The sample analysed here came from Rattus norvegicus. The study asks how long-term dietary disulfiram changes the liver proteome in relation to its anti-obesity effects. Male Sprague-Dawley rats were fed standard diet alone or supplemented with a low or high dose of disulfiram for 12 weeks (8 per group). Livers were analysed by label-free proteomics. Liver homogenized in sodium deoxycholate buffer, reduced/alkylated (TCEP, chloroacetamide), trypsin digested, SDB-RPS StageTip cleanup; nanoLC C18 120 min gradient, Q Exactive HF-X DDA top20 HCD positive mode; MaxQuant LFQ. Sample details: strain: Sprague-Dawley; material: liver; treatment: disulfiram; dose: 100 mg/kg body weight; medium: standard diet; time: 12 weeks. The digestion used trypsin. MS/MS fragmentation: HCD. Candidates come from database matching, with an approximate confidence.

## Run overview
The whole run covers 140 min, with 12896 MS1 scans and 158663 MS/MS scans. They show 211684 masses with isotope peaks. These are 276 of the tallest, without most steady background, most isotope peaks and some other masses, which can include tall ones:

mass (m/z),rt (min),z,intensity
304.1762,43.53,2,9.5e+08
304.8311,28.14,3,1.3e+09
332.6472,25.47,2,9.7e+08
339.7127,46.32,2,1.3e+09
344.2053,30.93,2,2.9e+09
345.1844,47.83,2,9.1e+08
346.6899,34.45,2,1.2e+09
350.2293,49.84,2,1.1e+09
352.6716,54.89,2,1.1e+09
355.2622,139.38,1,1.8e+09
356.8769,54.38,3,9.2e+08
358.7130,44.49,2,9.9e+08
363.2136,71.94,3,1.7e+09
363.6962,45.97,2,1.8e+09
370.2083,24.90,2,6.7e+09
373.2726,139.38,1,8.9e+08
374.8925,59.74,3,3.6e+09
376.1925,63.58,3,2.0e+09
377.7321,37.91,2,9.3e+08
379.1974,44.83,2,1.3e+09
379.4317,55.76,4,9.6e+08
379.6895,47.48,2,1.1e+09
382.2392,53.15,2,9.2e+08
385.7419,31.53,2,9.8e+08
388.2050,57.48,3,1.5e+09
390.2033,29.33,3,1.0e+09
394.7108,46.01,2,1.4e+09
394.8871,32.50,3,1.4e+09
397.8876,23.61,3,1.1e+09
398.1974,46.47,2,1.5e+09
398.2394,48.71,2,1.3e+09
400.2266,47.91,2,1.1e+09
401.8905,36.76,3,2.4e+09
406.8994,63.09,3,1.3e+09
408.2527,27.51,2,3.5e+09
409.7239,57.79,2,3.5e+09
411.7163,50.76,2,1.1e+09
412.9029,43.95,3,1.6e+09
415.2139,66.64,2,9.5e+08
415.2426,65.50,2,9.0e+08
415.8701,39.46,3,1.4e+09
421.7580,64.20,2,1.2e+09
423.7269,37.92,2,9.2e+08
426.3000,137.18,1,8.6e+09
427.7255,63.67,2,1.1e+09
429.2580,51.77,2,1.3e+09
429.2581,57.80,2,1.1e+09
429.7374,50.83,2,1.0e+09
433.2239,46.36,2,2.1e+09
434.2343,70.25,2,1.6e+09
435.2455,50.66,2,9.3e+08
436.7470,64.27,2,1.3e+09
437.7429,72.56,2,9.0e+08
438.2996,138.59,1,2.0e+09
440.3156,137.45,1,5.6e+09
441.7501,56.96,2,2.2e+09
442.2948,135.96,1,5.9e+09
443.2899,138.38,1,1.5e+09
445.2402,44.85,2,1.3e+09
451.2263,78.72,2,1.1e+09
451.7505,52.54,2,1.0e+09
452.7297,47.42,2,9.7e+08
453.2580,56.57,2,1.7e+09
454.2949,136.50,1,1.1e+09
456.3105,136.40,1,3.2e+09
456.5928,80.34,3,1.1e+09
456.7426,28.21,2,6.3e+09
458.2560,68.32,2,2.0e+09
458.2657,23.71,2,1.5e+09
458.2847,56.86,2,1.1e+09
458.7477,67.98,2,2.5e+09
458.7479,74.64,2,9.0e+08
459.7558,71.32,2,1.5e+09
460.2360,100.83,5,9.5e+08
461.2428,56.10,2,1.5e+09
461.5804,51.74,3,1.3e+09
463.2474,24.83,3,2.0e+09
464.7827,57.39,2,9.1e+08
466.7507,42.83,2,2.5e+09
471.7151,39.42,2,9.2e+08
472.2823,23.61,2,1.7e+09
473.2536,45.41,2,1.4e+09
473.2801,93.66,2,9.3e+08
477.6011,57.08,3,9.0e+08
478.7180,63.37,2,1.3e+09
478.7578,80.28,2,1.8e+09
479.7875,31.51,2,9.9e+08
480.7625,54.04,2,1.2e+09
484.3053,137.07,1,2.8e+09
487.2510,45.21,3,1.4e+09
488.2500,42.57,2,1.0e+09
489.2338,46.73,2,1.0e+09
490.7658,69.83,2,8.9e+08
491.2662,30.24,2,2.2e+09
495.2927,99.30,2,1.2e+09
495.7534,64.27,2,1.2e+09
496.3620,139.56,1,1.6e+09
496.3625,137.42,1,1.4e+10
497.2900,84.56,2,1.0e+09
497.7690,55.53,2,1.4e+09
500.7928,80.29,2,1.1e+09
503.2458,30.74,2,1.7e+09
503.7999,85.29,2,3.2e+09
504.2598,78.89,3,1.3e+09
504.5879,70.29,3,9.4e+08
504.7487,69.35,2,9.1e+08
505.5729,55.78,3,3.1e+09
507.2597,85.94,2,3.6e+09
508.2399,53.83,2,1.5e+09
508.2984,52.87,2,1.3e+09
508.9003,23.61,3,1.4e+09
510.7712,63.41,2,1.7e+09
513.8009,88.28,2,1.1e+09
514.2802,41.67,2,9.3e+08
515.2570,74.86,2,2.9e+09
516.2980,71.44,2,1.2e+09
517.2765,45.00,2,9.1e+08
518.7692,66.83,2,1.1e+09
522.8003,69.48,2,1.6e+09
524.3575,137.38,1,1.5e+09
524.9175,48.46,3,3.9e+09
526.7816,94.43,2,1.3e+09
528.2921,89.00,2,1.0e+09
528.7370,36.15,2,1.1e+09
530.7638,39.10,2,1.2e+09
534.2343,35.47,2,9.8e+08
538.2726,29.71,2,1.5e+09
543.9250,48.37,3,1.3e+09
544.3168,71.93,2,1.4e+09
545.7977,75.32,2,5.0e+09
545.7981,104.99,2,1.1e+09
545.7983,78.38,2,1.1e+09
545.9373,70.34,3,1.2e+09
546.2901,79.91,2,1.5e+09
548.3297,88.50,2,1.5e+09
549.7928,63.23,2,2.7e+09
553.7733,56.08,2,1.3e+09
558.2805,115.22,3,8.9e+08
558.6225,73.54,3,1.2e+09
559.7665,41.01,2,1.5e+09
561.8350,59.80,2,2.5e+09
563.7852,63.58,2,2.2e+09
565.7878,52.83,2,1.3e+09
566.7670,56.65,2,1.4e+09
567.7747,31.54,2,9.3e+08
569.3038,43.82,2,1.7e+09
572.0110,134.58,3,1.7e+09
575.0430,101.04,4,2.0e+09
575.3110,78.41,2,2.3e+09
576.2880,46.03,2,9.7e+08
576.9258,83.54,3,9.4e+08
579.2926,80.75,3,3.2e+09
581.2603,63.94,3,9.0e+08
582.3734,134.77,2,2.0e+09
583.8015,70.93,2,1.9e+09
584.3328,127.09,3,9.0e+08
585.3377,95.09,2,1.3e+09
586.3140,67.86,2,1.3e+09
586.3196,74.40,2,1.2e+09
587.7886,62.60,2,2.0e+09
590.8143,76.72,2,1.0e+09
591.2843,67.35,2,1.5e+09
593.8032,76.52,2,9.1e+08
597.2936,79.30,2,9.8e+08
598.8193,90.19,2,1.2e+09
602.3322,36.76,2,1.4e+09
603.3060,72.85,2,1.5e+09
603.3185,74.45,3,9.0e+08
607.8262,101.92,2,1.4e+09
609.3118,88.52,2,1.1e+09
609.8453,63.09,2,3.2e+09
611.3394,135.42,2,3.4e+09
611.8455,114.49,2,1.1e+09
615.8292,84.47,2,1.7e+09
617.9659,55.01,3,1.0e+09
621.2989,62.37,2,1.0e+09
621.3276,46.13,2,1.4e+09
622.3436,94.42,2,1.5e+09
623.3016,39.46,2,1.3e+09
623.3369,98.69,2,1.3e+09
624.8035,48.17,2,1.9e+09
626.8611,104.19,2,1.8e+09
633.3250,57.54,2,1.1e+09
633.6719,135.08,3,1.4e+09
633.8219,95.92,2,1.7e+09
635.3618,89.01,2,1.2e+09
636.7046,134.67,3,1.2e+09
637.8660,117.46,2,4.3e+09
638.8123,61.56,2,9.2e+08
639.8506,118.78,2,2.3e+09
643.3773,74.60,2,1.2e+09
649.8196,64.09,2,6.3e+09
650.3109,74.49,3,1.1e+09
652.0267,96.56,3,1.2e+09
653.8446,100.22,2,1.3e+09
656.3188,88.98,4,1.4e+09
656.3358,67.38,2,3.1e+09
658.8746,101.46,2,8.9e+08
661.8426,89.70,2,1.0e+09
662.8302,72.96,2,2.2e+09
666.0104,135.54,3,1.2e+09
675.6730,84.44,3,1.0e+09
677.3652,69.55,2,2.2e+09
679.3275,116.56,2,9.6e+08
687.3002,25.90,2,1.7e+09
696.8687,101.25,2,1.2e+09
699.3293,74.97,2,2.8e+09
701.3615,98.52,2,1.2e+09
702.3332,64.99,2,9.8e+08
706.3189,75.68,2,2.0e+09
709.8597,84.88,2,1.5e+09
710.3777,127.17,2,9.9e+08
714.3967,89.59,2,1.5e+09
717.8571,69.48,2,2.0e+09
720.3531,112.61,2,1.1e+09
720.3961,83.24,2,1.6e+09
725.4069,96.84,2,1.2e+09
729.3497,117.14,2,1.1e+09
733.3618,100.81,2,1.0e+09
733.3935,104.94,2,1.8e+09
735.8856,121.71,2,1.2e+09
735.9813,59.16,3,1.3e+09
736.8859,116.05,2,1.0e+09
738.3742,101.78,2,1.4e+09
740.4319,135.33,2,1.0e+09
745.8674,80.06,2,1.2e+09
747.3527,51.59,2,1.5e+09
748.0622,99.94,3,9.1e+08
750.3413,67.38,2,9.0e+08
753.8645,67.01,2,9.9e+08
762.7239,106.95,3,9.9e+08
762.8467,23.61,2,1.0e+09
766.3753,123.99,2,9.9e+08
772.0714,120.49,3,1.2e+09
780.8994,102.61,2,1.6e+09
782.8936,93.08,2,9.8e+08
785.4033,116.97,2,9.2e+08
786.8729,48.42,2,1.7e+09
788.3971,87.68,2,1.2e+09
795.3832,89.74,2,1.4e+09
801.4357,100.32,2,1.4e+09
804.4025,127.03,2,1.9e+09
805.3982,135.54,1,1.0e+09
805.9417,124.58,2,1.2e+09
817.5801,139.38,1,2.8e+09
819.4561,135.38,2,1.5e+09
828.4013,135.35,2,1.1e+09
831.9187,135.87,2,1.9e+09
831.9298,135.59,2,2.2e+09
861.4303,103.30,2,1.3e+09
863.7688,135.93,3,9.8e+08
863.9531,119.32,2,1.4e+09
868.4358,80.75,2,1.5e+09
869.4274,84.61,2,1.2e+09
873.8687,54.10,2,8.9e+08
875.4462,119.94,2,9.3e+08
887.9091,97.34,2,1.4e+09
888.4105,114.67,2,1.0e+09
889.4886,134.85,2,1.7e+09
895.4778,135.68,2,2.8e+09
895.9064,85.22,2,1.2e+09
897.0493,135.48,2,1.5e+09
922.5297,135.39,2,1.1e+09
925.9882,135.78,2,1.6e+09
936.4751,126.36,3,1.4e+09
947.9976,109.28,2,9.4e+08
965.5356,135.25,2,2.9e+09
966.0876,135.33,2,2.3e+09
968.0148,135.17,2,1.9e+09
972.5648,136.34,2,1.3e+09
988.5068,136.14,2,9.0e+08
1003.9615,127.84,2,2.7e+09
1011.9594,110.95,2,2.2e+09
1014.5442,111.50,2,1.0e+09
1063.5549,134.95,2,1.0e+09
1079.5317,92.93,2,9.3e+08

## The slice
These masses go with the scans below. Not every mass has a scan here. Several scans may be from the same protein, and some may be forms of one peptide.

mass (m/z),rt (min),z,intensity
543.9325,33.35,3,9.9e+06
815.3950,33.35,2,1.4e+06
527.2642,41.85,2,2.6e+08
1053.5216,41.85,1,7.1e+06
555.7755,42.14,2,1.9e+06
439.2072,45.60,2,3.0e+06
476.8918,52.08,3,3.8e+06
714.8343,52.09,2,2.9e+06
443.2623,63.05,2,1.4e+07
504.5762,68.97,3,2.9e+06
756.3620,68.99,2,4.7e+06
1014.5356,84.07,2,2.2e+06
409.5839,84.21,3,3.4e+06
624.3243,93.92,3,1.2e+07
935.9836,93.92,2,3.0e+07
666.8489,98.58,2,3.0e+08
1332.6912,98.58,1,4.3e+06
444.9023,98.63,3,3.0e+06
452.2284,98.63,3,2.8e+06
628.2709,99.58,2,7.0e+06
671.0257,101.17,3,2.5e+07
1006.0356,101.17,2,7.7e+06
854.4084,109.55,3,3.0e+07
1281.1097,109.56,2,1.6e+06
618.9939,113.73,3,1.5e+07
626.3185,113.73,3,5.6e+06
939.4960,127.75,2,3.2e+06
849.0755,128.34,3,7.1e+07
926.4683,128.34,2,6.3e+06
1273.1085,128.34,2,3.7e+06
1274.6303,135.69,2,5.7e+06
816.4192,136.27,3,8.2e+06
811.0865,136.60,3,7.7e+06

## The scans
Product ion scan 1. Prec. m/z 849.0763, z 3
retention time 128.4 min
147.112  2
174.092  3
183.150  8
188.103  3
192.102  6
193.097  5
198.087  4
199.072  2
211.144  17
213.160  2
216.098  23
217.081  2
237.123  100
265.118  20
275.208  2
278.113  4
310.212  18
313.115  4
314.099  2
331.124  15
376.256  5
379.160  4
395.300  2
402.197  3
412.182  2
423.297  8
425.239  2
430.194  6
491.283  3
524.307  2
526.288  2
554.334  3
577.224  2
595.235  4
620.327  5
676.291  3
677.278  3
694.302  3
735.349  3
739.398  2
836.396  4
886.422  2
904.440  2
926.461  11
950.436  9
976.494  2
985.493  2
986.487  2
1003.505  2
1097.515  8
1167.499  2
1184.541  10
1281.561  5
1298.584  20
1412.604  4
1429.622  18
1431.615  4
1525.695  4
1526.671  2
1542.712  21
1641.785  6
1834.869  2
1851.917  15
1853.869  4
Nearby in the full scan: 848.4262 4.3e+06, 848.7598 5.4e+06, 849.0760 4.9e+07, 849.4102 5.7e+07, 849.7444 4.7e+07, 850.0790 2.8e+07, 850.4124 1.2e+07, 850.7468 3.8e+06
Fragment annotation: 237.12 [a_2]; 216.10 [int. NT]; 1542.71 [y_13]; 265.12 [b_2]; 1298.58 [y_11]; 1429.62 [y_12]; 310.21 [int. VPL]; 211.14 [int. PL]; 331.12 [int. NTD]; 1851.92 [y_16]; 926.46 [y_16(2+)]; 1184.54 [y_10]; 950.44 [y_8]; 423.30 [int. PLVL]; 1097.52 [y_9]; 183.15 [int. PL-CO]; 1641.79 [y_14]; 430.19 [int. NTDV]; 620.33 [y_5]; 376.26 [y_3]; 1281.56 [y_11-NH3]; 313.12 [int. NTD-H2O]; 379.16 [b_3]; 836.40 [y_7]; 1412.60 [y_12-NH3]; 1525.70 [y_13-NH3]; 278.11 [int. YN]; 198.09 [int. NT-H2O]; 595.24 [b_5]; 491.28 [y_4]; 188.10 [int. NT-CO]; 735.35 [y_6]; 694.30 [b_6]; 677.28 [b_6-NH3]; 554.33 [int. PLVLM]; 676.29 [b_6-H2O]; 275.21 [y_2]; 217.08 [int. TD]; 986.49 [b_9-NH3]; 147.11 [y_1]; 425.24 [int. DVPL]; 199.07 [int. TD-H2O]; 886.42 [b_8-H2O]; 904.44 [b_8]; 1834.87 [y_16-NH3]; 1003.51 [b_9]; 985.49 [b_9-H2O]; 213.16 [int. LV]; 577.22 [b_5-H2O]
Rank 1: TYNTDVPLVLMNSFNTDEDTKK
Chance of being right: 99%
From: UTP--glucose-1-phosphate uridylyltransferase (Ugp2, A0A9K3Y8H8)

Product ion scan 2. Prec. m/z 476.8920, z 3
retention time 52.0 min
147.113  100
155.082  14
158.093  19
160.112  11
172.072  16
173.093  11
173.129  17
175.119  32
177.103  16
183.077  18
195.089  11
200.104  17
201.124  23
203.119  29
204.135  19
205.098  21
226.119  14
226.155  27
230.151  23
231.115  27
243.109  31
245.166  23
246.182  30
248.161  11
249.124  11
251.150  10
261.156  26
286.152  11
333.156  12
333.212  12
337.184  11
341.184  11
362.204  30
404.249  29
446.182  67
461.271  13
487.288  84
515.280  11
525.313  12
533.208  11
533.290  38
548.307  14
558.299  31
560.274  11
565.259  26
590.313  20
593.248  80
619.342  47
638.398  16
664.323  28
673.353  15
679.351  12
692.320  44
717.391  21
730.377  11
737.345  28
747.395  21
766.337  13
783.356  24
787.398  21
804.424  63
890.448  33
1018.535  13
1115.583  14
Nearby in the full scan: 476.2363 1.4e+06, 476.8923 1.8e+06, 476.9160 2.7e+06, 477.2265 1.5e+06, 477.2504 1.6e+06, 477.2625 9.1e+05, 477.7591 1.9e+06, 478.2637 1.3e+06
Fragment annotation: 147.11 [y_1]; 593.25 [b_4]; 446.18 [b_3]; 692.32 [b_5]; 362.20 [y_3]; 737.35 [y_6]; 664.32 [a_5]; 565.26 [a_4]; 261.16 [y_2]; 590.31 [y_5]; 673.35 [y_6-CH4SO]; 461.27 [y_4]; 173.09 [y_3-NH3(2+)]
Rank 1: RC[+57.0215]EFVM[+15.9949]EVTNK
Chance of being right: 99%
From: UTP--glucose-1-phosphate uridylyltransferase (Ugp2, A0A9K3Y8H8)
Probable second peptide in the scan: AGNAPKDEIESAVK [z=3] - 243.11 [b_3]; 246.18 [y_2]; 404.25 [y_4]; 533.29 [y_5]; 890.45 [y_8]; 1018.54 [y_9]

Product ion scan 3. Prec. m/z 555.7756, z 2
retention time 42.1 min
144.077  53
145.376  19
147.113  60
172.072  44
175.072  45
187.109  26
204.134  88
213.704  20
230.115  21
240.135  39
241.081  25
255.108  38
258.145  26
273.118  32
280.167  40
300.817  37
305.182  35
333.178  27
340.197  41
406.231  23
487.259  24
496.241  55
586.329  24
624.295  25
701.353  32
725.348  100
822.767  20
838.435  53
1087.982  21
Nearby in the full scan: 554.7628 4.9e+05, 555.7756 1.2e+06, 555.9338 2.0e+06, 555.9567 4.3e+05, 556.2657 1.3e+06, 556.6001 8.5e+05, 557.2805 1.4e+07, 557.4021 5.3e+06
Fragment annotation: 725.35 [y_6]; 204.13 [y_2]; 147.11 [y_1]; 496.24 [y_4]; 144.08 [a_2]; 838.44 [y_7]; 172.07 [b_2]; 255.11 [b_3-H2O]; 273.12 [b_3]; 333.18 [y_3]; 187.11 [y_2-NH3]; 624.30 [y_5]; 487.26 [b_5]; 230.12 [int. TQ]
Rank 1: [+57.0215]-GGTLTQYEGK
Chance of being right: 70%
From: UTP--glucose-1-phosphate uridylyltransferase (Ugp2, A0A9K3Y8H8), if the peptide is right

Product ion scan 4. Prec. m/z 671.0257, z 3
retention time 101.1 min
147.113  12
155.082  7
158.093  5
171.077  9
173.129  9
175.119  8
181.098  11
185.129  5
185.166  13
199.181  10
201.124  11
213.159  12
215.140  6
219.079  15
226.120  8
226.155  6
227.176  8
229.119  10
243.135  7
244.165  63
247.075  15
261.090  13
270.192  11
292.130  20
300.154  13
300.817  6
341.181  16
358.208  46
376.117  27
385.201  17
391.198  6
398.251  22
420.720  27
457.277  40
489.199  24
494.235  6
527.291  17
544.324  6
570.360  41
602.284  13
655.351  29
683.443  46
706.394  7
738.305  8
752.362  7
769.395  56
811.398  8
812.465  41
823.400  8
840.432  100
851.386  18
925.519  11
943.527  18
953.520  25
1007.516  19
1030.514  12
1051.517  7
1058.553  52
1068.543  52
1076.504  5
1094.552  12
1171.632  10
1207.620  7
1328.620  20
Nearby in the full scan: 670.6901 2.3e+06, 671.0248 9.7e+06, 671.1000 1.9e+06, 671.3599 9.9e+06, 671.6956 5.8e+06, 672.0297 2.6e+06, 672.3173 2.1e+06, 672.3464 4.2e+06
Fragment annotation: 840.43 [b_7]; 244.17 [y_2]; 769.40 [b_6]; 1068.54 [b_9]; 1058.55 [y_9]; 683.44 [y_6]; 358.21 [y_3]; 570.36 [y_5]; 457.28 [y_4]; 655.35 [b_5]; 420.72 [b_7(2+)]; 376.12 [int. DME]; 953.52 [b_8]; 489.20 [int. IDME]; 398.25 [b_3]; 1328.62 [b_11]; 943.53 [y_8]; 385.20 [b_6(2+)]; 527.29 [b_4]; 341.18 [y_3-NH3]; 219.08 [int. DM-CO]; 247.08 [int. DM]; 261.09 [int. ME]; 185.17 [int. IV-CO]; 300.15 [int. AID]; 147.11 [y_1]; 213.16 [int. IV]; 201.12 [int. ID-CO]; 270.19 [b_2]; 925.52 [y_8-H2O]; 229.12 [int. ID]; 1171.63 [y_10]; 199.18 [int. II-CO]; 823.40 [b_7-NH3]; 227.18 [int. II]; 1051.52 [b_9-NH3]; 243.14 [int. EI]; 752.36 [b_6-NH3]; 226.16 [y_2-H2O]; 215.14 [int. EI-CO]; 185.13 [int. AI]
Rank 1: RLQEQNAIDMEIIVNPK
Chance of being right: 99%
From: UTP--glucose-1-phosphate uridylyltransferase (Ugp2, A0A9K3Y8H8)

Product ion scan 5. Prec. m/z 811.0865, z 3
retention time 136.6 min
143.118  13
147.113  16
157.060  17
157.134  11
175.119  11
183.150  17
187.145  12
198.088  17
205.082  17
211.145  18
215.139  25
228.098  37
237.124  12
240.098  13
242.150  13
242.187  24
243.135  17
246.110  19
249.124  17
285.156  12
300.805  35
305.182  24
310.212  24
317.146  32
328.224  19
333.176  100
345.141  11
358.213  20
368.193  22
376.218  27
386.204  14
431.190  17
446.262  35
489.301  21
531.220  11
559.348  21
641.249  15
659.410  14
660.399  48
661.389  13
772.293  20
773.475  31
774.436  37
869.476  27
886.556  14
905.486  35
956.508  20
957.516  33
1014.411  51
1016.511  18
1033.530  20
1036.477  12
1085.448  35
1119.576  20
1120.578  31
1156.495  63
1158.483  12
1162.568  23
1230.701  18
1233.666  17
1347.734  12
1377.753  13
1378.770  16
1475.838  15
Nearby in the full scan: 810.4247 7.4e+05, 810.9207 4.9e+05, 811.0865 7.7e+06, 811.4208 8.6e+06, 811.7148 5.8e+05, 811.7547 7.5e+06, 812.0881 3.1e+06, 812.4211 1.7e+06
Fragment annotation: 333.18 [y_3]; 660.40 [y_6]; 774.44 [y_14(2+)]; 228.10 [b_3-H2O]; 446.26 [y_4]; 317.15 [b_4]; 1120.58 [y_21-NH3(2+)]; 773.48 [y_7]; 310.21 [int. LLT-H2O]; 559.35 [y_5]; 328.22 [int. LLT]; 246.11 [b_3]; 1230.70 [y_11]; 157.06 [b_2-H2O]; 205.08 [y_2]; 886.56 [y_8]; 242.15 [int. AGI]; 1377.75 [y_12]; 1036.48 [b_11-H2O]; 531.22 [b_6-H2O]; 345.14 [int. TDQ]
Rank 1: SSAAMTTYAGIFTDQLLTLLKGE
Chance of being right: 99%
From: Apolipoprotein C-II (Apoc2, G3V8D4)

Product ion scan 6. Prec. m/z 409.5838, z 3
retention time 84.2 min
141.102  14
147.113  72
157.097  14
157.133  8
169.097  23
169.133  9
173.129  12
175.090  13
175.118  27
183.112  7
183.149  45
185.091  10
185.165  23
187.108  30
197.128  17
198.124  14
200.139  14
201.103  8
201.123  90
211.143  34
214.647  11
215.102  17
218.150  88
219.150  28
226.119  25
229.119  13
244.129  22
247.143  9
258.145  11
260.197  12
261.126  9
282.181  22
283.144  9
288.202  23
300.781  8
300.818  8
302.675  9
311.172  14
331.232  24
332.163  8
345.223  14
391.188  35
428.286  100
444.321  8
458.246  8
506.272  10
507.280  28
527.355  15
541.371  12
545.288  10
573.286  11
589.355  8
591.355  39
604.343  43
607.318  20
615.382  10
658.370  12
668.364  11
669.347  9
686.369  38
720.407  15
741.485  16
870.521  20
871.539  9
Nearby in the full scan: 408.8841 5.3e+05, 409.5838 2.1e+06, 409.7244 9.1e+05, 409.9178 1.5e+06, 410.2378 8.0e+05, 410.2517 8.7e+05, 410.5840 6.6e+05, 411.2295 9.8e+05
Fragment annotation: 428.29 [y_4]; 201.12 [a_2]; 218.15 [y_2]; 147.11 [y_1]; 686.37 [b_6]; 331.23 [y_3]; 282.18 [int. PIA]; 870.52 [y_8]; 741.49 [y_7]; 200.14 [y_2-H2O]; 229.12 [b_2]; 541.37 [y_5]; 573.29 [b_5]; 214.65 [y_4(2+)]; 668.36 [b_6-H2O]; 669.35 [b_6-NH3]
Rank 1: IN[+0.9840]KESLLPIAK
Chance of being right: 95%
From: UTP--glucose-1-phosphate uridylyltransferase (Ugp2, A0A9K3Y8H8)

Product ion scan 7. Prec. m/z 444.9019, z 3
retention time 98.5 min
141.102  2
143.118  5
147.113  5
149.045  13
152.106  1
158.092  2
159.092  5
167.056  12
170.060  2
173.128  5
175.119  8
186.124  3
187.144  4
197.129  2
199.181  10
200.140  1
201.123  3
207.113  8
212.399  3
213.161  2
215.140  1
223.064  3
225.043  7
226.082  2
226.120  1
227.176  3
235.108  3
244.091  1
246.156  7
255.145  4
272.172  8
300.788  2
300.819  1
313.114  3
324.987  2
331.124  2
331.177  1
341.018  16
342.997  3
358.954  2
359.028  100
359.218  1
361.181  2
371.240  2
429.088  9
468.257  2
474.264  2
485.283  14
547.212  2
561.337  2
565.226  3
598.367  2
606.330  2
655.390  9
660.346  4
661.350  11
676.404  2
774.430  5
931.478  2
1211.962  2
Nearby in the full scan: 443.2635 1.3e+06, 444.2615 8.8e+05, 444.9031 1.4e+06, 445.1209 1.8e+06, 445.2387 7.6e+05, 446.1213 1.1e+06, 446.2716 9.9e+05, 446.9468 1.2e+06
Fragment annotation: 485.28 [y_4]; 655.39 [y_6]; 175.12 [y_1]; 272.17 [y_2]; 207.11 [a_2]; 255.15 [y_2-NH3]; 313.11 [int. ENS-H2O]; 186.12 [y_3(2+)]; 565.23 [b_5]; 235.11 [b_2]; 598.37 [y_5]; 331.12 [int. ENS]; 547.21 [b_5-H2O]; 158.09 [y_1-NH3]; 468.26 [y_4-NH3]; 371.24 [y_3]
Rank 1: SFENSLGINVPR
Chance of being right: 99%
From: UTP--glucose-1-phosphate uridylyltransferase (Ugp2, A0A9K3Y8H8)

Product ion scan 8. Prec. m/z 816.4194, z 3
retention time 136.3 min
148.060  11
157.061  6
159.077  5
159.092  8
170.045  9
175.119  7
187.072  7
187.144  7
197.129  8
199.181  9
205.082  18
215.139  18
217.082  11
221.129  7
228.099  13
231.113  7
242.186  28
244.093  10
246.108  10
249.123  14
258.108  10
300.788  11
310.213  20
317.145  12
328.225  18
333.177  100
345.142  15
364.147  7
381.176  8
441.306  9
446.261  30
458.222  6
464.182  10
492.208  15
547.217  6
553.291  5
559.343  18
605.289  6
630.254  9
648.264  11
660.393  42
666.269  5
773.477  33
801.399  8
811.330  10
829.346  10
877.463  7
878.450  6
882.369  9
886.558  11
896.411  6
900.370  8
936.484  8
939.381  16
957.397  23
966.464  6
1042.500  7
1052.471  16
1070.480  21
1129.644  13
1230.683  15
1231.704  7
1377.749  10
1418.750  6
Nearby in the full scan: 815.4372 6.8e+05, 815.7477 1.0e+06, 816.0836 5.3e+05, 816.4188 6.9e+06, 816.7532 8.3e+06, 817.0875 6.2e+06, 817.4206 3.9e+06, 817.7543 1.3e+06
Compared with scan 5, the neutral mass is about 16.00 Da heavier. Recurring here: that scan's y_3, y_4, y_5, y_6, y_7, y_8, y_11 and y_12.
Fragment annotation: 333.18 [y_3]; 660.39 [y_6]; 773.48 [y_7]; 446.26 [y_4]; 242.19 [int. LK]; 957.40 [b_10]; 1070.48 [b_11]; 310.21 [int. LLT-H2O]; 205.08 [y_2]; 559.34 [y_5]; 215.14 [int. LT]; 328.23 [int. LLT]; 1052.47 [b_11-H2O]; 939.38 [b_10-H2O]; 345.14 [int. TDQ]; 1230.68 [y_11]; 492.21 [int. FTDQ]; 249.12 [int. FT]; 228.10 [b_3-H2O]; 1129.64 [y_10]; 317.15 [b_4]; 648.26 [b_7-H2O]; 217.08 [int. TD]; 886.56 [y_8]; 148.06 [y_1]; 829.35 [b_8]; 246.11 [b_3]; 244.09 [int. DQ]; 811.33 [b_8-H2O]; 1377.75 [y_12]; 464.18 [b_5]; 441.31 [int. LLTL]; 882.37 [b_9-H2O]; 900.37 [b_9]; 197.13 [int. LT-H2O]; 187.14 [int. LT-CO]; 221.13 [int. FT-CO]; 364.15 [int. FTD]; 187.07 [y_2-H2O]; 231.11 [int. FT-H2O]; 547.22 [b_6-H2O]; 458.22 [int. TDQL]; 157.06 [b_2-H2O]; 159.08 [int. SA]; 666.27 [b_7]
Rank 1: SSAAM[+15.9949]TTYAGIFTDQLLTLLKGE
Chance of being right: 99%
From: Apolipoprotein C-II (Apoc2, G3V8D4)

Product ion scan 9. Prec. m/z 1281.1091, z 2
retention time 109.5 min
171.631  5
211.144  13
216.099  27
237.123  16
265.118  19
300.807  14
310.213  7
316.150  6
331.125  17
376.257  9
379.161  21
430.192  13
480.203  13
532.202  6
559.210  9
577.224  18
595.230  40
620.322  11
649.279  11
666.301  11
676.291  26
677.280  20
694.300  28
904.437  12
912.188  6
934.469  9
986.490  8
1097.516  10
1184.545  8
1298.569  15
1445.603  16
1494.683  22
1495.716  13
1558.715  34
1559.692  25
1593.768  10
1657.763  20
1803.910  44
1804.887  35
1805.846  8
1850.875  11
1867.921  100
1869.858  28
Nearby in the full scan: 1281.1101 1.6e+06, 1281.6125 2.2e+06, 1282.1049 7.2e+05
Relative to scan 1, the neutral mass is about 16.00 Da heavier. Recurring here: scan 1's b_5, b_6, b_8, y_3, y_5, y_9, y_10 and y_11. Moved by the same mass, divided by the ion's charge: that scan's y_12 to 1445.60, y_13 to 1558.72, y_14 to 1657.76, y_16 to 1867.92, y_16(2+) to 934.47.
Fragment annotation: 1867.92 [y_16]; 1803.91 [y_16-CH4SO]; 595.23 [b_5]; 1558.72 [y_13]; 694.30 [b_6]; 216.10 [int. NT]; 676.29 [b_6-H2O]; 379.16 [b_3]; 1657.76 [y_14]; 677.28 [b_6-NH3]; 265.12 [b_2]; 577.22 [b_5-H2O]; 331.13 [int. NTD]; 237.12 [a_2]; 1445.60 [y_12]; 1298.57 [y_11]; 430.19 [int. NTDV]; 480.20 [b_4]; 211.14 [int. PL]; 904.44 [b_8]; 1850.88 [y_16-NH3]; 620.32 [y_5]; 1097.52 [y_9]; 1593.77 [b_14-H2O]; 376.26 [y_3]; 934.47 [y_16(2+)]; 1184.55 [y_10]; 986.49 [b_9-NH3]; 310.21 [int. VPL]; 316.15 [int. TDV]
Rank 1: TYNTDVPLVLM[+15.9949]NSFNTDEDTKK
Chance of being right: 99%
From: UTP--glucose-1-phosphate uridylyltransferase (Ugp2, A0A9K3Y8H8)

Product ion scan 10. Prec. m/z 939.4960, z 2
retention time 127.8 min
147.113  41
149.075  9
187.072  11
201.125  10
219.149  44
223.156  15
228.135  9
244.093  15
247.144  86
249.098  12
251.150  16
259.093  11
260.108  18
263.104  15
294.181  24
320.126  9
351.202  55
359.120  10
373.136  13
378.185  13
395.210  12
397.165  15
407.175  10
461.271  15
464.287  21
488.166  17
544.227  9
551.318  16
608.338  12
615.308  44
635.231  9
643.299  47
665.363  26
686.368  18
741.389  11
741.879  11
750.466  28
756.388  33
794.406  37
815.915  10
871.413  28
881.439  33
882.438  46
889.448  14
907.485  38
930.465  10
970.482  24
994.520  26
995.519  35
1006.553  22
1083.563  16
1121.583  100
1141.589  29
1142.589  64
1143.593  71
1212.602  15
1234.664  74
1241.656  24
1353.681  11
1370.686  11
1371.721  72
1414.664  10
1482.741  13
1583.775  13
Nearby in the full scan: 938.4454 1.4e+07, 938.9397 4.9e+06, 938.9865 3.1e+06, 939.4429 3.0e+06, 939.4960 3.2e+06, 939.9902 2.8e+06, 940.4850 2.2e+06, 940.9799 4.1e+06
Fragment annotation: none
Rank 1: no peptide assigned
Part of the spectrum fits: FDGGEEVFLSGEFNSLK [z=2] - 147.11 [y_1]; 263.10 [b_2]; 320.13 [b_3]; 461.27 [y_4]; 608.34 [y_5]; 635.23 [b_6]; 794.41 [y_7]; 881.44 [y_8]; 994.52 [y_9]; 1141.59 [y_10]

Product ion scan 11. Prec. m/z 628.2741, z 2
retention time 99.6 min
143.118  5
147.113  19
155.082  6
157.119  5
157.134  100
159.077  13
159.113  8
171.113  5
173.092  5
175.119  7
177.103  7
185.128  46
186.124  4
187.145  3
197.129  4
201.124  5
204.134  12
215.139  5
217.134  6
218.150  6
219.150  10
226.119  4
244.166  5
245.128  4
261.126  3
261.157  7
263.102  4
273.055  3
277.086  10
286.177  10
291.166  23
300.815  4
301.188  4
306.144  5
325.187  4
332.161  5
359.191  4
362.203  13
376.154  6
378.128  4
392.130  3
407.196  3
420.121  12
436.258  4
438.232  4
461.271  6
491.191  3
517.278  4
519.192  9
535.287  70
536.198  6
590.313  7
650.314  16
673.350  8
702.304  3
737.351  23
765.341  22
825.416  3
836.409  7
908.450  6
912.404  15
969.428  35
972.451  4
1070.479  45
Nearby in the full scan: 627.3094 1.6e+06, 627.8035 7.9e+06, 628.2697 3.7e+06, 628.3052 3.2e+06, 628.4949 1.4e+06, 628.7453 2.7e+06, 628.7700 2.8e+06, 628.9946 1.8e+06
Against scan 2, the neutral mass is about 173.12 Da lighter. The peaks in common include scan 2's y_1, y_2, y_3, y_4, y_5 and y_6. Moved by the same mass: that scan's b_3 to 273.06 (b_2 here), b_4 to 420.12 (b_3 here), b_5 to 519.19 (b_4 here).
Fragment annotation: 737.35 [y_6]; 147.11 [y_1]; 362.20 [y_3]; 420.12 [b_3]; 519.19 [b_4]; 673.35 [y_6-CH4SO]; 836.41 [y_7]; 261.16 [y_2]; 590.31 [y_5]; 461.27 [y_4]; 392.13 [a_3]; 273.06 [b_2]
Rank 1: C[+39.9949]EFVM[+15.9949]EVTNK
Chance of being right: 75%
From: UTP--glucose-1-phosphate uridylyltransferase (Ugp2, A0A9K3Y8H8), if the peptide is right

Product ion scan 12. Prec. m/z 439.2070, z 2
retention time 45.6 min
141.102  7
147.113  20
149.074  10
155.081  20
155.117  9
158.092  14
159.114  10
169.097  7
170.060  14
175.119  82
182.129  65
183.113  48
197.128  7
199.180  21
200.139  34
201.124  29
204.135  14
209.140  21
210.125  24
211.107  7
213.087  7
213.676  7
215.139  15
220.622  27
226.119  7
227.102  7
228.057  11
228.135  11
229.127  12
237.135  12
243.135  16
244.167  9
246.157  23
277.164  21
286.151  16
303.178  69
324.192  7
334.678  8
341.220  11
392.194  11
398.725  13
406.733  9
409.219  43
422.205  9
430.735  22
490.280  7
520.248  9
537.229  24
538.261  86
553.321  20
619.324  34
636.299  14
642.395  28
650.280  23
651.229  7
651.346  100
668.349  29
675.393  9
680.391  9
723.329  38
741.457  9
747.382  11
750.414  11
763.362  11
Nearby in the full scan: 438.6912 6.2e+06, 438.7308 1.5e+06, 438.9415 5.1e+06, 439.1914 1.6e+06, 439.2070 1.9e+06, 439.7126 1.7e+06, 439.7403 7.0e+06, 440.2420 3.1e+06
Fragment annotation: 723.33 [y_6]; 537.23 [y_4]; 155.08 [b_2]; 147.11 [y_1]; 204.14 [y_2]; 636.30 [y_5]; 422.21 [y_3]
Rank 1: GPSVDW[+31.9898]GK
Chance of being right: 40%
From: UTP--glucose-1-phosphate uridylyltransferase (Ugp2, A0A9K3Y8H8), if the peptide is right

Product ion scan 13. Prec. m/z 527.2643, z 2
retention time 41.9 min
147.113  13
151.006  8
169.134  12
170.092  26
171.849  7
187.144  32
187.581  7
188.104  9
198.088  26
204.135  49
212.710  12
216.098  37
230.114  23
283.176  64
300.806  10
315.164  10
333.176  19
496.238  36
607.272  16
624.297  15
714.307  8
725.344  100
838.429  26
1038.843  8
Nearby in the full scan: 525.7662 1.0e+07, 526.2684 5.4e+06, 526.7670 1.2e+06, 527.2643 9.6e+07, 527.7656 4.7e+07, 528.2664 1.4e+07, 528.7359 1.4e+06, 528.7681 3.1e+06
Fragment annotation: 725.34 [y_6]; 204.14 [y_2]; 216.10 [b_3]; 496.24 [y_4]; 838.43 [y_7]; 198.09 [b_3-H2O]; 230.11 [int. TQ]; 333.18 [y_3]; 607.27 [y_5-NH3]; 624.30 [y_5]; 147.11 [y_1]; 315.16 [y_3-H2O]; 188.10 [a_3]
Rank 1: GGTLTQYEGK
Chance of being right: 99%
From: UTP--glucose-1-phosphate uridylyltransferase (Ugp2, A0A9K3Y8H8)

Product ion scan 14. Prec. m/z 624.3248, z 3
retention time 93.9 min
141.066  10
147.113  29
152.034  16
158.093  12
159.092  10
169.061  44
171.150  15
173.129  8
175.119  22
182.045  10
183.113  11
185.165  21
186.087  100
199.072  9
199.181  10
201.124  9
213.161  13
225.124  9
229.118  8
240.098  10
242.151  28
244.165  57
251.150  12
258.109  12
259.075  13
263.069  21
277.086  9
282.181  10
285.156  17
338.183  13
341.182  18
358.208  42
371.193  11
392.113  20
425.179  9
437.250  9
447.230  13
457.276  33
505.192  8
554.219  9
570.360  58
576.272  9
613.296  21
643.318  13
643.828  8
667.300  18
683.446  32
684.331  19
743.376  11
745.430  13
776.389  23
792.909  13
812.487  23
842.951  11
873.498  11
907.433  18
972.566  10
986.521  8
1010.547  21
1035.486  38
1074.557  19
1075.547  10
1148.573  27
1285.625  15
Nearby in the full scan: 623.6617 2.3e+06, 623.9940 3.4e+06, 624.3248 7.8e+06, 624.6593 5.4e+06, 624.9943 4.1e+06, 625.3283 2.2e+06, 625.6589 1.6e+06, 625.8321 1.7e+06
Relative to scan 4, the neutral mass is about 140.10 Da lighter. Shared peaks include that scan's y_1, y_2, y_3, y_4, y_5 and y_6.
Fragment annotation: 570.36 [y_5]; 244.17 [y_2]; 358.21 [y_3]; 457.28 [y_4]; 683.45 [y_6]; 147.11 [y_1]; 242.15 [b_2]; 812.49 [y_7]; 613.30 [b_5]; 1010.55 [y_9-CH4SO]; 392.11 [int. DM[+15.9949]E]; 1074.56 [y_9]; 684.33 [b_6]; 341.18 [y_3-NH3]; 667.30 [b_6-NH3]; 371.19 [b_3]; 225.12 [b_2-NH3]; 505.19 [int. IDM[+15.9949]E]
Rank 1: LQEQNAIDM[+15.9949]EIIVNPK
Chance of being right: 99%
From: UTP--glucose-1-phosphate uridylyltransferase (Ugp2, A0A9K3Y8H8)

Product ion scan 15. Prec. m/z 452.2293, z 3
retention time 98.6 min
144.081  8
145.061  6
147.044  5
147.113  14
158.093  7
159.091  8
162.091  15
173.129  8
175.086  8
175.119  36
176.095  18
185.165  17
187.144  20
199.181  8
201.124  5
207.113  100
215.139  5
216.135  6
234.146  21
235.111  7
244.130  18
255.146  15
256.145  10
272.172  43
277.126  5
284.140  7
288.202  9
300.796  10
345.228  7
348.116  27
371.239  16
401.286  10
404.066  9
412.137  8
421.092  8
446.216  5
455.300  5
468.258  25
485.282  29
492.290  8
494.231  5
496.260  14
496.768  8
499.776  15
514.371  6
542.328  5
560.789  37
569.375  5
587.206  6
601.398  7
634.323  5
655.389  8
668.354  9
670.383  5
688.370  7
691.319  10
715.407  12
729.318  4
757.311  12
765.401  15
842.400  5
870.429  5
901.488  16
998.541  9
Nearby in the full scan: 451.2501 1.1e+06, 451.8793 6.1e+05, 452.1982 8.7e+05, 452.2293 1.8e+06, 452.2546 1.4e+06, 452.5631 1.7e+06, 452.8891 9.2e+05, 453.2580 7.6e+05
Compared with scan 7, this peptide measures about 21.98 Da heavier. The peaks in common include that scan's b_2, y_1, y_2, y_3, y_4 and y_6. Moved by the same mass: that scan's b_5 to 587.21.
Fragment annotation: 207.11 [a_2]; 272.17 [y_2]; 560.79 [y_10(2+)]; 175.12 [y_1]; 485.28 [y_4]; 468.26 [y_4-NH3]; 371.24 [y_3]; 255.15 [y_2-NH3]; 757.31 [b_7]; 655.39 [y_6]; 173.13 [int. SL-CO]; 158.09 [y_1-NH3]; 235.11 [b_2]; 587.21 [b_5]; 201.12 [int. SL]; 634.32 [y_11(2+)]; 729.32 [a_7]
Rank 1: SFENSLGINVPR and a sodium ion in place of a proton (+21.982 Da), position not fixed by the fragments
Chance of being right: 90%
From: UTP--glucose-1-phosphate uridylyltransferase (Ugp2, A0A9K3Y8H8)

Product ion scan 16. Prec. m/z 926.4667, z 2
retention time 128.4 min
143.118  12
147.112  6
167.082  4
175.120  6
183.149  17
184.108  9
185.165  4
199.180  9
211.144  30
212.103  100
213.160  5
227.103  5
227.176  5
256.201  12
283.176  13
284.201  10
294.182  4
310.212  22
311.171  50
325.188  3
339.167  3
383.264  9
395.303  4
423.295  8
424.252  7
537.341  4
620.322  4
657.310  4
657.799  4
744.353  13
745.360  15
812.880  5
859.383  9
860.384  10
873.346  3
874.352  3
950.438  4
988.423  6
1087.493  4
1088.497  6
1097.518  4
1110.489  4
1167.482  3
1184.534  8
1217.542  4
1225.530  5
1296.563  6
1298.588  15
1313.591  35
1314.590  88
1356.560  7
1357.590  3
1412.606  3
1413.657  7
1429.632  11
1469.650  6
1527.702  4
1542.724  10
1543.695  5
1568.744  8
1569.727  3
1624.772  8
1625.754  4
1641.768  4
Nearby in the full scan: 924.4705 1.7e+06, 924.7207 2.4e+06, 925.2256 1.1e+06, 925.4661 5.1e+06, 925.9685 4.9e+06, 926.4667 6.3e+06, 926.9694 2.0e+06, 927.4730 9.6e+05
Against scan 1, this peptide measures about 693.29 Da lighter. Shared peaks include scan 1's y_5, y_8, y_9, y_10, y_11, y_12, y_13 and y_14. Moved by the same mass: that scan's b_9 to 310.21 (b_3 here).
Fragment annotation: 211.14 [b_2]; 310.21 [b_3]; 183.15 [a_2]; 1298.59 [y_11]; 1429.63 [y_12]; 1542.72 [y_13]; 1184.53 [y_10]; 423.30 [b_4]; 1624.77 [y_14-NH3]; 147.11 [y_1]; 812.88 [y_14-NH3(2+)]; 620.32 [y_5]; 1641.77 [y_14]; 1097.52 [y_9]; 950.44 [y_8]; 395.30 [a_4]; 1412.61 [y_12-NH3]
Rank 1: PLVLMNSFNTDEDTKK
Chance of being right: 99%
From: UTP--glucose-1-phosphate uridylyltransferase (Ugp2, A0A9K3Y8H8)

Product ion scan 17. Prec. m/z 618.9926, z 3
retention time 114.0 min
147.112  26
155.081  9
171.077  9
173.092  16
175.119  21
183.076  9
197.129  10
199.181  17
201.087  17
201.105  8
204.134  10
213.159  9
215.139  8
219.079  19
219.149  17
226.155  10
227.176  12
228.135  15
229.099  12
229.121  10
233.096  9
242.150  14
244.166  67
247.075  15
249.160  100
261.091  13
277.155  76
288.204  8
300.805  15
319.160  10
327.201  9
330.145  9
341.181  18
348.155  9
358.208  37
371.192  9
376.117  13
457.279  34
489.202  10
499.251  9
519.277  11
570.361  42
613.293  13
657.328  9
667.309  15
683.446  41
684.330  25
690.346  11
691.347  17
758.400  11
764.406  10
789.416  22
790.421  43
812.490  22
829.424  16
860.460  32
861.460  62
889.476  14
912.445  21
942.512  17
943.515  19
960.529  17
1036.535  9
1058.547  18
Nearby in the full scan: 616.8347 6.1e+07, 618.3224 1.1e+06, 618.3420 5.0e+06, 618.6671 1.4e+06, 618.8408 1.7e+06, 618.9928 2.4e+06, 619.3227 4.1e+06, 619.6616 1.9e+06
Relative to scan 14, the neutral mass is about 16.00 Da lighter. The peaks in common include scan 14's b_6, y_1, y_2, y_3, y_4, y_5, y_6 and y_7. Shifted by that mass: that scan's y_9 to 1058.55.
Fragment annotation: 244.17 [y_2]; 570.36 [y_5]; 683.45 [y_6]; 358.21 [y_3]; 457.28 [y_4]; 147.11 [y_1]; 684.33 [b_6]; 812.49 [y_7]; 912.45 [b_8]; 341.18 [y_3-NH3]; 1058.55 [y_9]; 667.31 [b_6-NH3]; 242.15 [b_2]; 613.29 [b_5]; 376.12 [int. DME]; 489.20 [int. IDME]; 226.16 [y_2-H2O]; 327.20 [int. IVN]; 499.25 [b_4]; 371.19 [b_3]
Rank 1: LQEQNAIDMEIIVNPK
Chance of being right: 99%
From: UTP--glucose-1-phosphate uridylyltransferase (Ugp2, A0A9K3Y8H8)

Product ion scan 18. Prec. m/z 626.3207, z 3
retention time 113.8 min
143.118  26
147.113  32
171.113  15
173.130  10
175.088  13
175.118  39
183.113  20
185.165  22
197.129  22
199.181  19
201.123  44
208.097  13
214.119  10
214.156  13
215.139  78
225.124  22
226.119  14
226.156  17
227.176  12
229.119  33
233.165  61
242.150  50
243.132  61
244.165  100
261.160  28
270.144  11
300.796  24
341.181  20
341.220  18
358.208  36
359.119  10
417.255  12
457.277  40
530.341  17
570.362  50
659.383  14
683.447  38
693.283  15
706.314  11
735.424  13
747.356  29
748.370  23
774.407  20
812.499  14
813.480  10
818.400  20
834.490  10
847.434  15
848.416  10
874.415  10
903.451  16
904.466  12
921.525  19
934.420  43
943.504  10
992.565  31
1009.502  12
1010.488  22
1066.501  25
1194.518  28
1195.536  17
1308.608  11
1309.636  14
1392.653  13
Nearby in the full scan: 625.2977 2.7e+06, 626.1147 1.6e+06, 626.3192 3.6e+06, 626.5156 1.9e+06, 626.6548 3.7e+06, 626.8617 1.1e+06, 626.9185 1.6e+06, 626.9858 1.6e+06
Against scan 17, this peptide measures about 21.98 Da heavier. The peaks in common include that scan's b_2, y_1, y_2, y_3, y_4, y_5, y_6 and y_7. Moved by the same mass: that scan's b_8 to 934.42.
Fragment annotation: 244.17 [y_2]; 242.15 [b_2]; 570.36 [y_5]; 934.42 [b_8]; 457.28 [y_4]; 683.45 [y_6]; 358.21 [y_3]; 147.11 [y_1]; 1194.52 [b_10]; 225.12 [b_2-NH3]; 818.40 [y_14(2+)]; 341.18 [y_3-NH3]; 226.16 [y_2-H2O]; 812.50 [y_7]; 214.16 [a_2]
Rank 1: LQEQNAIDMEIIVNPK + a sodium ion in place of a proton (+21.982 Da) (site open)
Chance of being right: 90%
From: UTP--glucose-1-phosphate uridylyltransferase (Ugp2, A0A9K3Y8H8)

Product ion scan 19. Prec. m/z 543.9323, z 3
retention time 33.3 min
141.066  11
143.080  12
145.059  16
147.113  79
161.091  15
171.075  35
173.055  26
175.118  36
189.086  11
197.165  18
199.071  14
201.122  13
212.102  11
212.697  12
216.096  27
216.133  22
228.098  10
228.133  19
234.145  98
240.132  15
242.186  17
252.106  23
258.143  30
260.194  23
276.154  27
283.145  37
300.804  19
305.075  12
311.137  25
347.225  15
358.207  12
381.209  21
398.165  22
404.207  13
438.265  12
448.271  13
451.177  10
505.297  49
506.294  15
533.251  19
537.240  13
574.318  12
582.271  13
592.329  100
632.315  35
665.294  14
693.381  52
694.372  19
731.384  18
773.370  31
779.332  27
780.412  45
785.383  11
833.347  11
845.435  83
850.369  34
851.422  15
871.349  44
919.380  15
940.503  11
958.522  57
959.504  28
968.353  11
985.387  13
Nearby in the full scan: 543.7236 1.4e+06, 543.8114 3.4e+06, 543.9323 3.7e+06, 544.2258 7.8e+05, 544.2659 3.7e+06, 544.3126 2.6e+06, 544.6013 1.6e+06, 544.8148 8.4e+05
Fragment annotation: 592.33 [y_6]; 147.11 [y_1]; 693.38 [y_7]; 505.30 [y_5]; 780.41 [y_8]; 850.37 [b_9]; 258.14 [a_3]; 779.33 [b_8]; 216.10 [int. GAS]; 173.06 [b_2]; 260.19 [y_2]; 216.13 [y_4-NH3(2+)]; 242.19 [y_2-H2O]; 145.06 [a_2]; 919.38 [b_10-H2O]; 347.23 [y_3]; 665.29 [b_6]; 448.27 [y_4]; 537.24 [b_5]; 574.32 [y_6-H2O]; 833.35 [b_9-NH3]
Rank 1: GDLNHQGGASTSGTSLK
Chance of being right: 99%
From: Tether containing UBX domain for GLUT4 (Aspscr1, A6HLH6)

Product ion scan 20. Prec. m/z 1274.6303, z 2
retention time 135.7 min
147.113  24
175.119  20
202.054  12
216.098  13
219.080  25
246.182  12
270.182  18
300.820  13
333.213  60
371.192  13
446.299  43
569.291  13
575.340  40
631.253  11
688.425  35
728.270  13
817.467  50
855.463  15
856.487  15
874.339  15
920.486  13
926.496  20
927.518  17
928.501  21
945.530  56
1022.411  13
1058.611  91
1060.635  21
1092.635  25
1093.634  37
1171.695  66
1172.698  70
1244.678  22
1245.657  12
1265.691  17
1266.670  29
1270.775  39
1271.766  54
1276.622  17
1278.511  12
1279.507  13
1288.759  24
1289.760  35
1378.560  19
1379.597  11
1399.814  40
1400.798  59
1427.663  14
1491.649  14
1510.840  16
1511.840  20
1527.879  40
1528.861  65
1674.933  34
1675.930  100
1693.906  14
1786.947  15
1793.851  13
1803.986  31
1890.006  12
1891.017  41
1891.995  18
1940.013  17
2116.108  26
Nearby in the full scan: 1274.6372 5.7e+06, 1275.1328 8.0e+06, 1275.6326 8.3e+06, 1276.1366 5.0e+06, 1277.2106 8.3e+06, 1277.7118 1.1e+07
Fragment annotation: 1058.61 [y_9]; 1172.70 [y_10 isotope]; 1171.70 [y_10]; 333.21 [y_3]; 945.53 [y_8]; 817.47 [y_7]; 446.30 [y_4]; 575.34 [y_5]; 1399.81 [y_12]; 1527.88 [y_13]; 1270.78 [y_11]; 688.43 [y_6]; 1674.93 [y_14]; 219.08 [b_2]; 147.11 [y_1]; 928.50 [y_8-NH3]; 1511.84 [y_13-NH3 isotope]; 927.52 [y_8-H2O]; 1510.84 [y_13-NH3]; 874.34 [b_9]; 1279.51 [b_12 isotope]; 728.27 [b_8-H2O]; 216.10 [int. SQ]; 371.19 [int. LQE]; 246.18 [y_2]; 1278.51 [b_12]; 1890.01 [y_16]
Rank 1: AM[+15.9949]SQD[-18.0106]GASQFQEVILQELELSVK
Chance of being right: 55%
Also possible: AM[+15.9949]S[-18.0106]QDGASQFQEVILQELELSVK [25%]; AM[+15.9949]SQDGAS[-18.0106]QFQEVILQELELSVK [10%]
From: UTP--glucose-1-phosphate uridylyltransferase (Ugp2, A0A9K3Y8H8)

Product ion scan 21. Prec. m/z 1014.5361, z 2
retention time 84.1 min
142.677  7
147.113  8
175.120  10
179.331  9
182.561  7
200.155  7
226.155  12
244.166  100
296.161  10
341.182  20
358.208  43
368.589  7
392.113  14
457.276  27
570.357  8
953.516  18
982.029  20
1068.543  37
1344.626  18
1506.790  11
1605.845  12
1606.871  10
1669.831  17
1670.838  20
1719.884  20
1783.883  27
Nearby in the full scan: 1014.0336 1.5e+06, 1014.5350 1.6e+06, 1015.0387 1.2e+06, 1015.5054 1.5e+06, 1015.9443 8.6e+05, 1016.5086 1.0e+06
Fragment annotation: 244.17 [y_2]; 358.21 [y_3]; 1068.54 [b_9]; 457.28 [y_4]; 1783.88 [b_15]; 982.03 [parent-CH4SO(2+)]; 341.18 [y_3-NH3]; 1344.63 [b_11]; 953.52 [b_8]; 392.11 [int. DM[+15.9949]E]; 226.16 [y_2-H2O]; 1506.79 [b_13-CH4SO]; 147.11 [y_1]; 570.36 [y_5]
Rank 1: RLQEQNAIDM[+15.9949]EIIVNPK picked at isotope +1
Chance of being right: 99%
From: UTP--glucose-1-phosphate uridylyltransferase (Ugp2, A0A9K3Y8H8)

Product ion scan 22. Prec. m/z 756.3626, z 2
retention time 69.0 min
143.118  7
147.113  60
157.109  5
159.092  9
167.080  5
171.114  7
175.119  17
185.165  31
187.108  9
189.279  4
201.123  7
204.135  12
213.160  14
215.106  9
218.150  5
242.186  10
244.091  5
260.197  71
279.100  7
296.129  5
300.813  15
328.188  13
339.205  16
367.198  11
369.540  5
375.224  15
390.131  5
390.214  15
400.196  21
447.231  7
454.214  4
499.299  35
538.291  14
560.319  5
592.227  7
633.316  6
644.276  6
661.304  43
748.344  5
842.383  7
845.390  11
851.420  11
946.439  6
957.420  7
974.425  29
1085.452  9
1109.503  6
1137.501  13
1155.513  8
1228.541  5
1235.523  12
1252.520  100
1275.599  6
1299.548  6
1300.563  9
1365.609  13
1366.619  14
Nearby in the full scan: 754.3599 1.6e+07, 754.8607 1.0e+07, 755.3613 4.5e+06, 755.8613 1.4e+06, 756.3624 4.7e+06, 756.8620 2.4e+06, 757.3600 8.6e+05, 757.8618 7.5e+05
Fragment annotation: 1252.52 [b_10]; 260.20 [y_2]; 147.11 [y_1]; 661.30 [b_5]; 974.43 [b_8]; 400.20 [b_3]; 375.22 [y_3]; 1366.62 [b_11 isotope]; 538.29 [y_4]; 1365.61 [b_11]; 1137.50 [b_9]; 851.42 [y_7]; 845.39 [b_7]; 242.19 [y_2-H2O]; 957.42 [b_8-NH3]; 592.23 [int. PSEYD]; 279.10 [int. YD]; 644.28 [b_5-NH3]; 1109.50 [a_9]; 946.44 [a_8]; 244.09 [int. QD]
Rank 1: RQDFNPSEYDLK
Chance of being right: 99%
From: Tether containing UBX domain for GLUT4 (Aspscr1, A6HLH6)

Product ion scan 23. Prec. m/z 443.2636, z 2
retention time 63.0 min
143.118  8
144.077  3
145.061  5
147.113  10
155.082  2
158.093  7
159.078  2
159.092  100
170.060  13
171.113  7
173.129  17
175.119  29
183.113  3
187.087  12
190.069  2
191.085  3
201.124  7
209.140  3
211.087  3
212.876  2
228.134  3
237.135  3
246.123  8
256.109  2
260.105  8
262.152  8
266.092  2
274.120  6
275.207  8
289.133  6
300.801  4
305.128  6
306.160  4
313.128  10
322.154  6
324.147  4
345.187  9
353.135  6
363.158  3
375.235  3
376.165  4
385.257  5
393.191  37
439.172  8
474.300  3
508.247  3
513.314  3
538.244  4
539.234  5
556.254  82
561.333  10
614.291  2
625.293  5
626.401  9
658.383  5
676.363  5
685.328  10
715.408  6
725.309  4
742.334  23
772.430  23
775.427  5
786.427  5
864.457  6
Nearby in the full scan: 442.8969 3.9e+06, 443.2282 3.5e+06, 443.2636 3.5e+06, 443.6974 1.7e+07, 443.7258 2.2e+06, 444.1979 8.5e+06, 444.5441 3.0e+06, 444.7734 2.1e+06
Fragment annotation: 175.12 [y_1]; 772.43 [y_8]; 561.33 [y_5]; 143.12 [a_2]; 171.11 [b_2]; 158.09 [y_1-NH3]; 715.41 [y_7]; 658.38 [y_6]; 228.13 [b_3]; 375.24 [y_3]; 474.30 [y_4]
Rank 1: LGGPSVSLR
Chance of being right: 99%
From: Tether containing UBX domain for GLUT4 (Aspscr1, A6HLH6)

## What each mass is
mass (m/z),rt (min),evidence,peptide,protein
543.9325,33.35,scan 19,GDLNHQGGASTSGTSLK,Aspscr1
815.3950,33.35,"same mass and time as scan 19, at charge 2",GDLNHQGGASTSGTSLK,Aspscr1
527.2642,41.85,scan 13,GGTLTQYEGK,Ugp2
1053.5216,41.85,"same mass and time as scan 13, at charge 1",GGTLTQYEGK,Ugp2
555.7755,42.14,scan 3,[+57.0215]-GGTLTQYEGK (uncertain),"Ugp2, if the peptide is right"
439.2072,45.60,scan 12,GPSVDW[+31.9898]GK (only a guess),"Ugp2, if the peptide is right"
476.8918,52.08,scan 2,RC[+57.0215]EFVM[+15.9949]EVTNK,Ugp2
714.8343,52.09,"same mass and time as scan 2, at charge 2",RC[+57.0215]EFVM[+15.9949]EVTNK,Ugp2
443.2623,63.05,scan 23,LGGPSVSLR,Aspscr1
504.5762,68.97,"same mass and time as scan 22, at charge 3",RQDFNPSEYDLK,Aspscr1
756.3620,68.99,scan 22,RQDFNPSEYDLK,Aspscr1
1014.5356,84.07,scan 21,RLQEQNAIDM[+15.9949]EIIVNPK picked at isotope +1,Ugp2
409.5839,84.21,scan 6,IN[+0.9840]KESLLPIAK,Ugp2
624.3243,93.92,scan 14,LQEQNAIDM[+15.9949]EIIVNPK,Ugp2
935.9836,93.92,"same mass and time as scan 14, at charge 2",LQEQNAIDM[+15.9949]EIIVNPK,Ugp2
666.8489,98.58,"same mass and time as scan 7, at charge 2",SFENSLGINVPR,Ugp2
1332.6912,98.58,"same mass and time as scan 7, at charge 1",SFENSLGINVPR,Ugp2
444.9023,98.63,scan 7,SFENSLGINVPR,Ugp2
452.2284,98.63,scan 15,"SFENSLGINVPR and a sodium ion in place of a proton (+21.982 Da), position not fixed by the fragments",Ugp2
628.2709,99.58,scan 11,C[+39.9949]EFVM[+15.9949]EVTNK (uncertain),"Ugp2, if the peptide is right"
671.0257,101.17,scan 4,RLQEQNAIDMEIIVNPK,Ugp2
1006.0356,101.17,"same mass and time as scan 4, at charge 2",RLQEQNAIDMEIIVNPK,Ugp2
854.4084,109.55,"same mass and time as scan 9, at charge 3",TYNTDVPLVLM[+15.9949]NSFNTDEDTKK,Ugp2
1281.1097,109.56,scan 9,TYNTDVPLVLM[+15.9949]NSFNTDEDTKK,Ugp2
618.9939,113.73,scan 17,LQEQNAIDMEIIVNPK,Ugp2
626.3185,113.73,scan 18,"LQEQNAIDMEIIVNPK, carrying a sodium ion in place of a proton (+21.982 Da) at an undetermined site",Ugp2
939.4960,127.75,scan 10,no label,-
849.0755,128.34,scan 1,TYNTDVPLVLMNSFNTDEDTKK,Ugp2
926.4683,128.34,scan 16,PLVLMNSFNTDEDTKK,Ugp2
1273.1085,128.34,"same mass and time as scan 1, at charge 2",TYNTDVPLVLMNSFNTDEDTKK,Ugp2
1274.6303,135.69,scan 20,AM[+15.9949]SQD[-18.0106]GASQFQEVILQELELSVK (site uncertain),Ugp2
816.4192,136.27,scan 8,SSAAM[+15.9949]TTYAGIFTDQLLTLLKGE,Apoc2
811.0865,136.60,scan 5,SSAAMTTYAGIFTDQLLTLLKGE,Apoc2

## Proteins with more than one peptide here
- Scans 1, 2, 4, 6, 7, 9, 13, 14, 15, 16, 17, 18, 20 and 21: 9 peptides of UTP--glucose-1-phosphate uridylyltransferase (Ugp2, A0A9K3Y8H8). These scans cover residues 11-33, 152-173, 196-206, 275-285, 292-301, 341-357 and 378-389 of its 508 residues. Scans 3, 11 and 12 may belong here too.
- Scans 19, 22 and 23: 3 peptides of Tether containing UBX domain for GLUT4 (Aspscr1, A6HLH6). These scans cover residues 42-53, 219-235 and 268-276 of its 575 residues.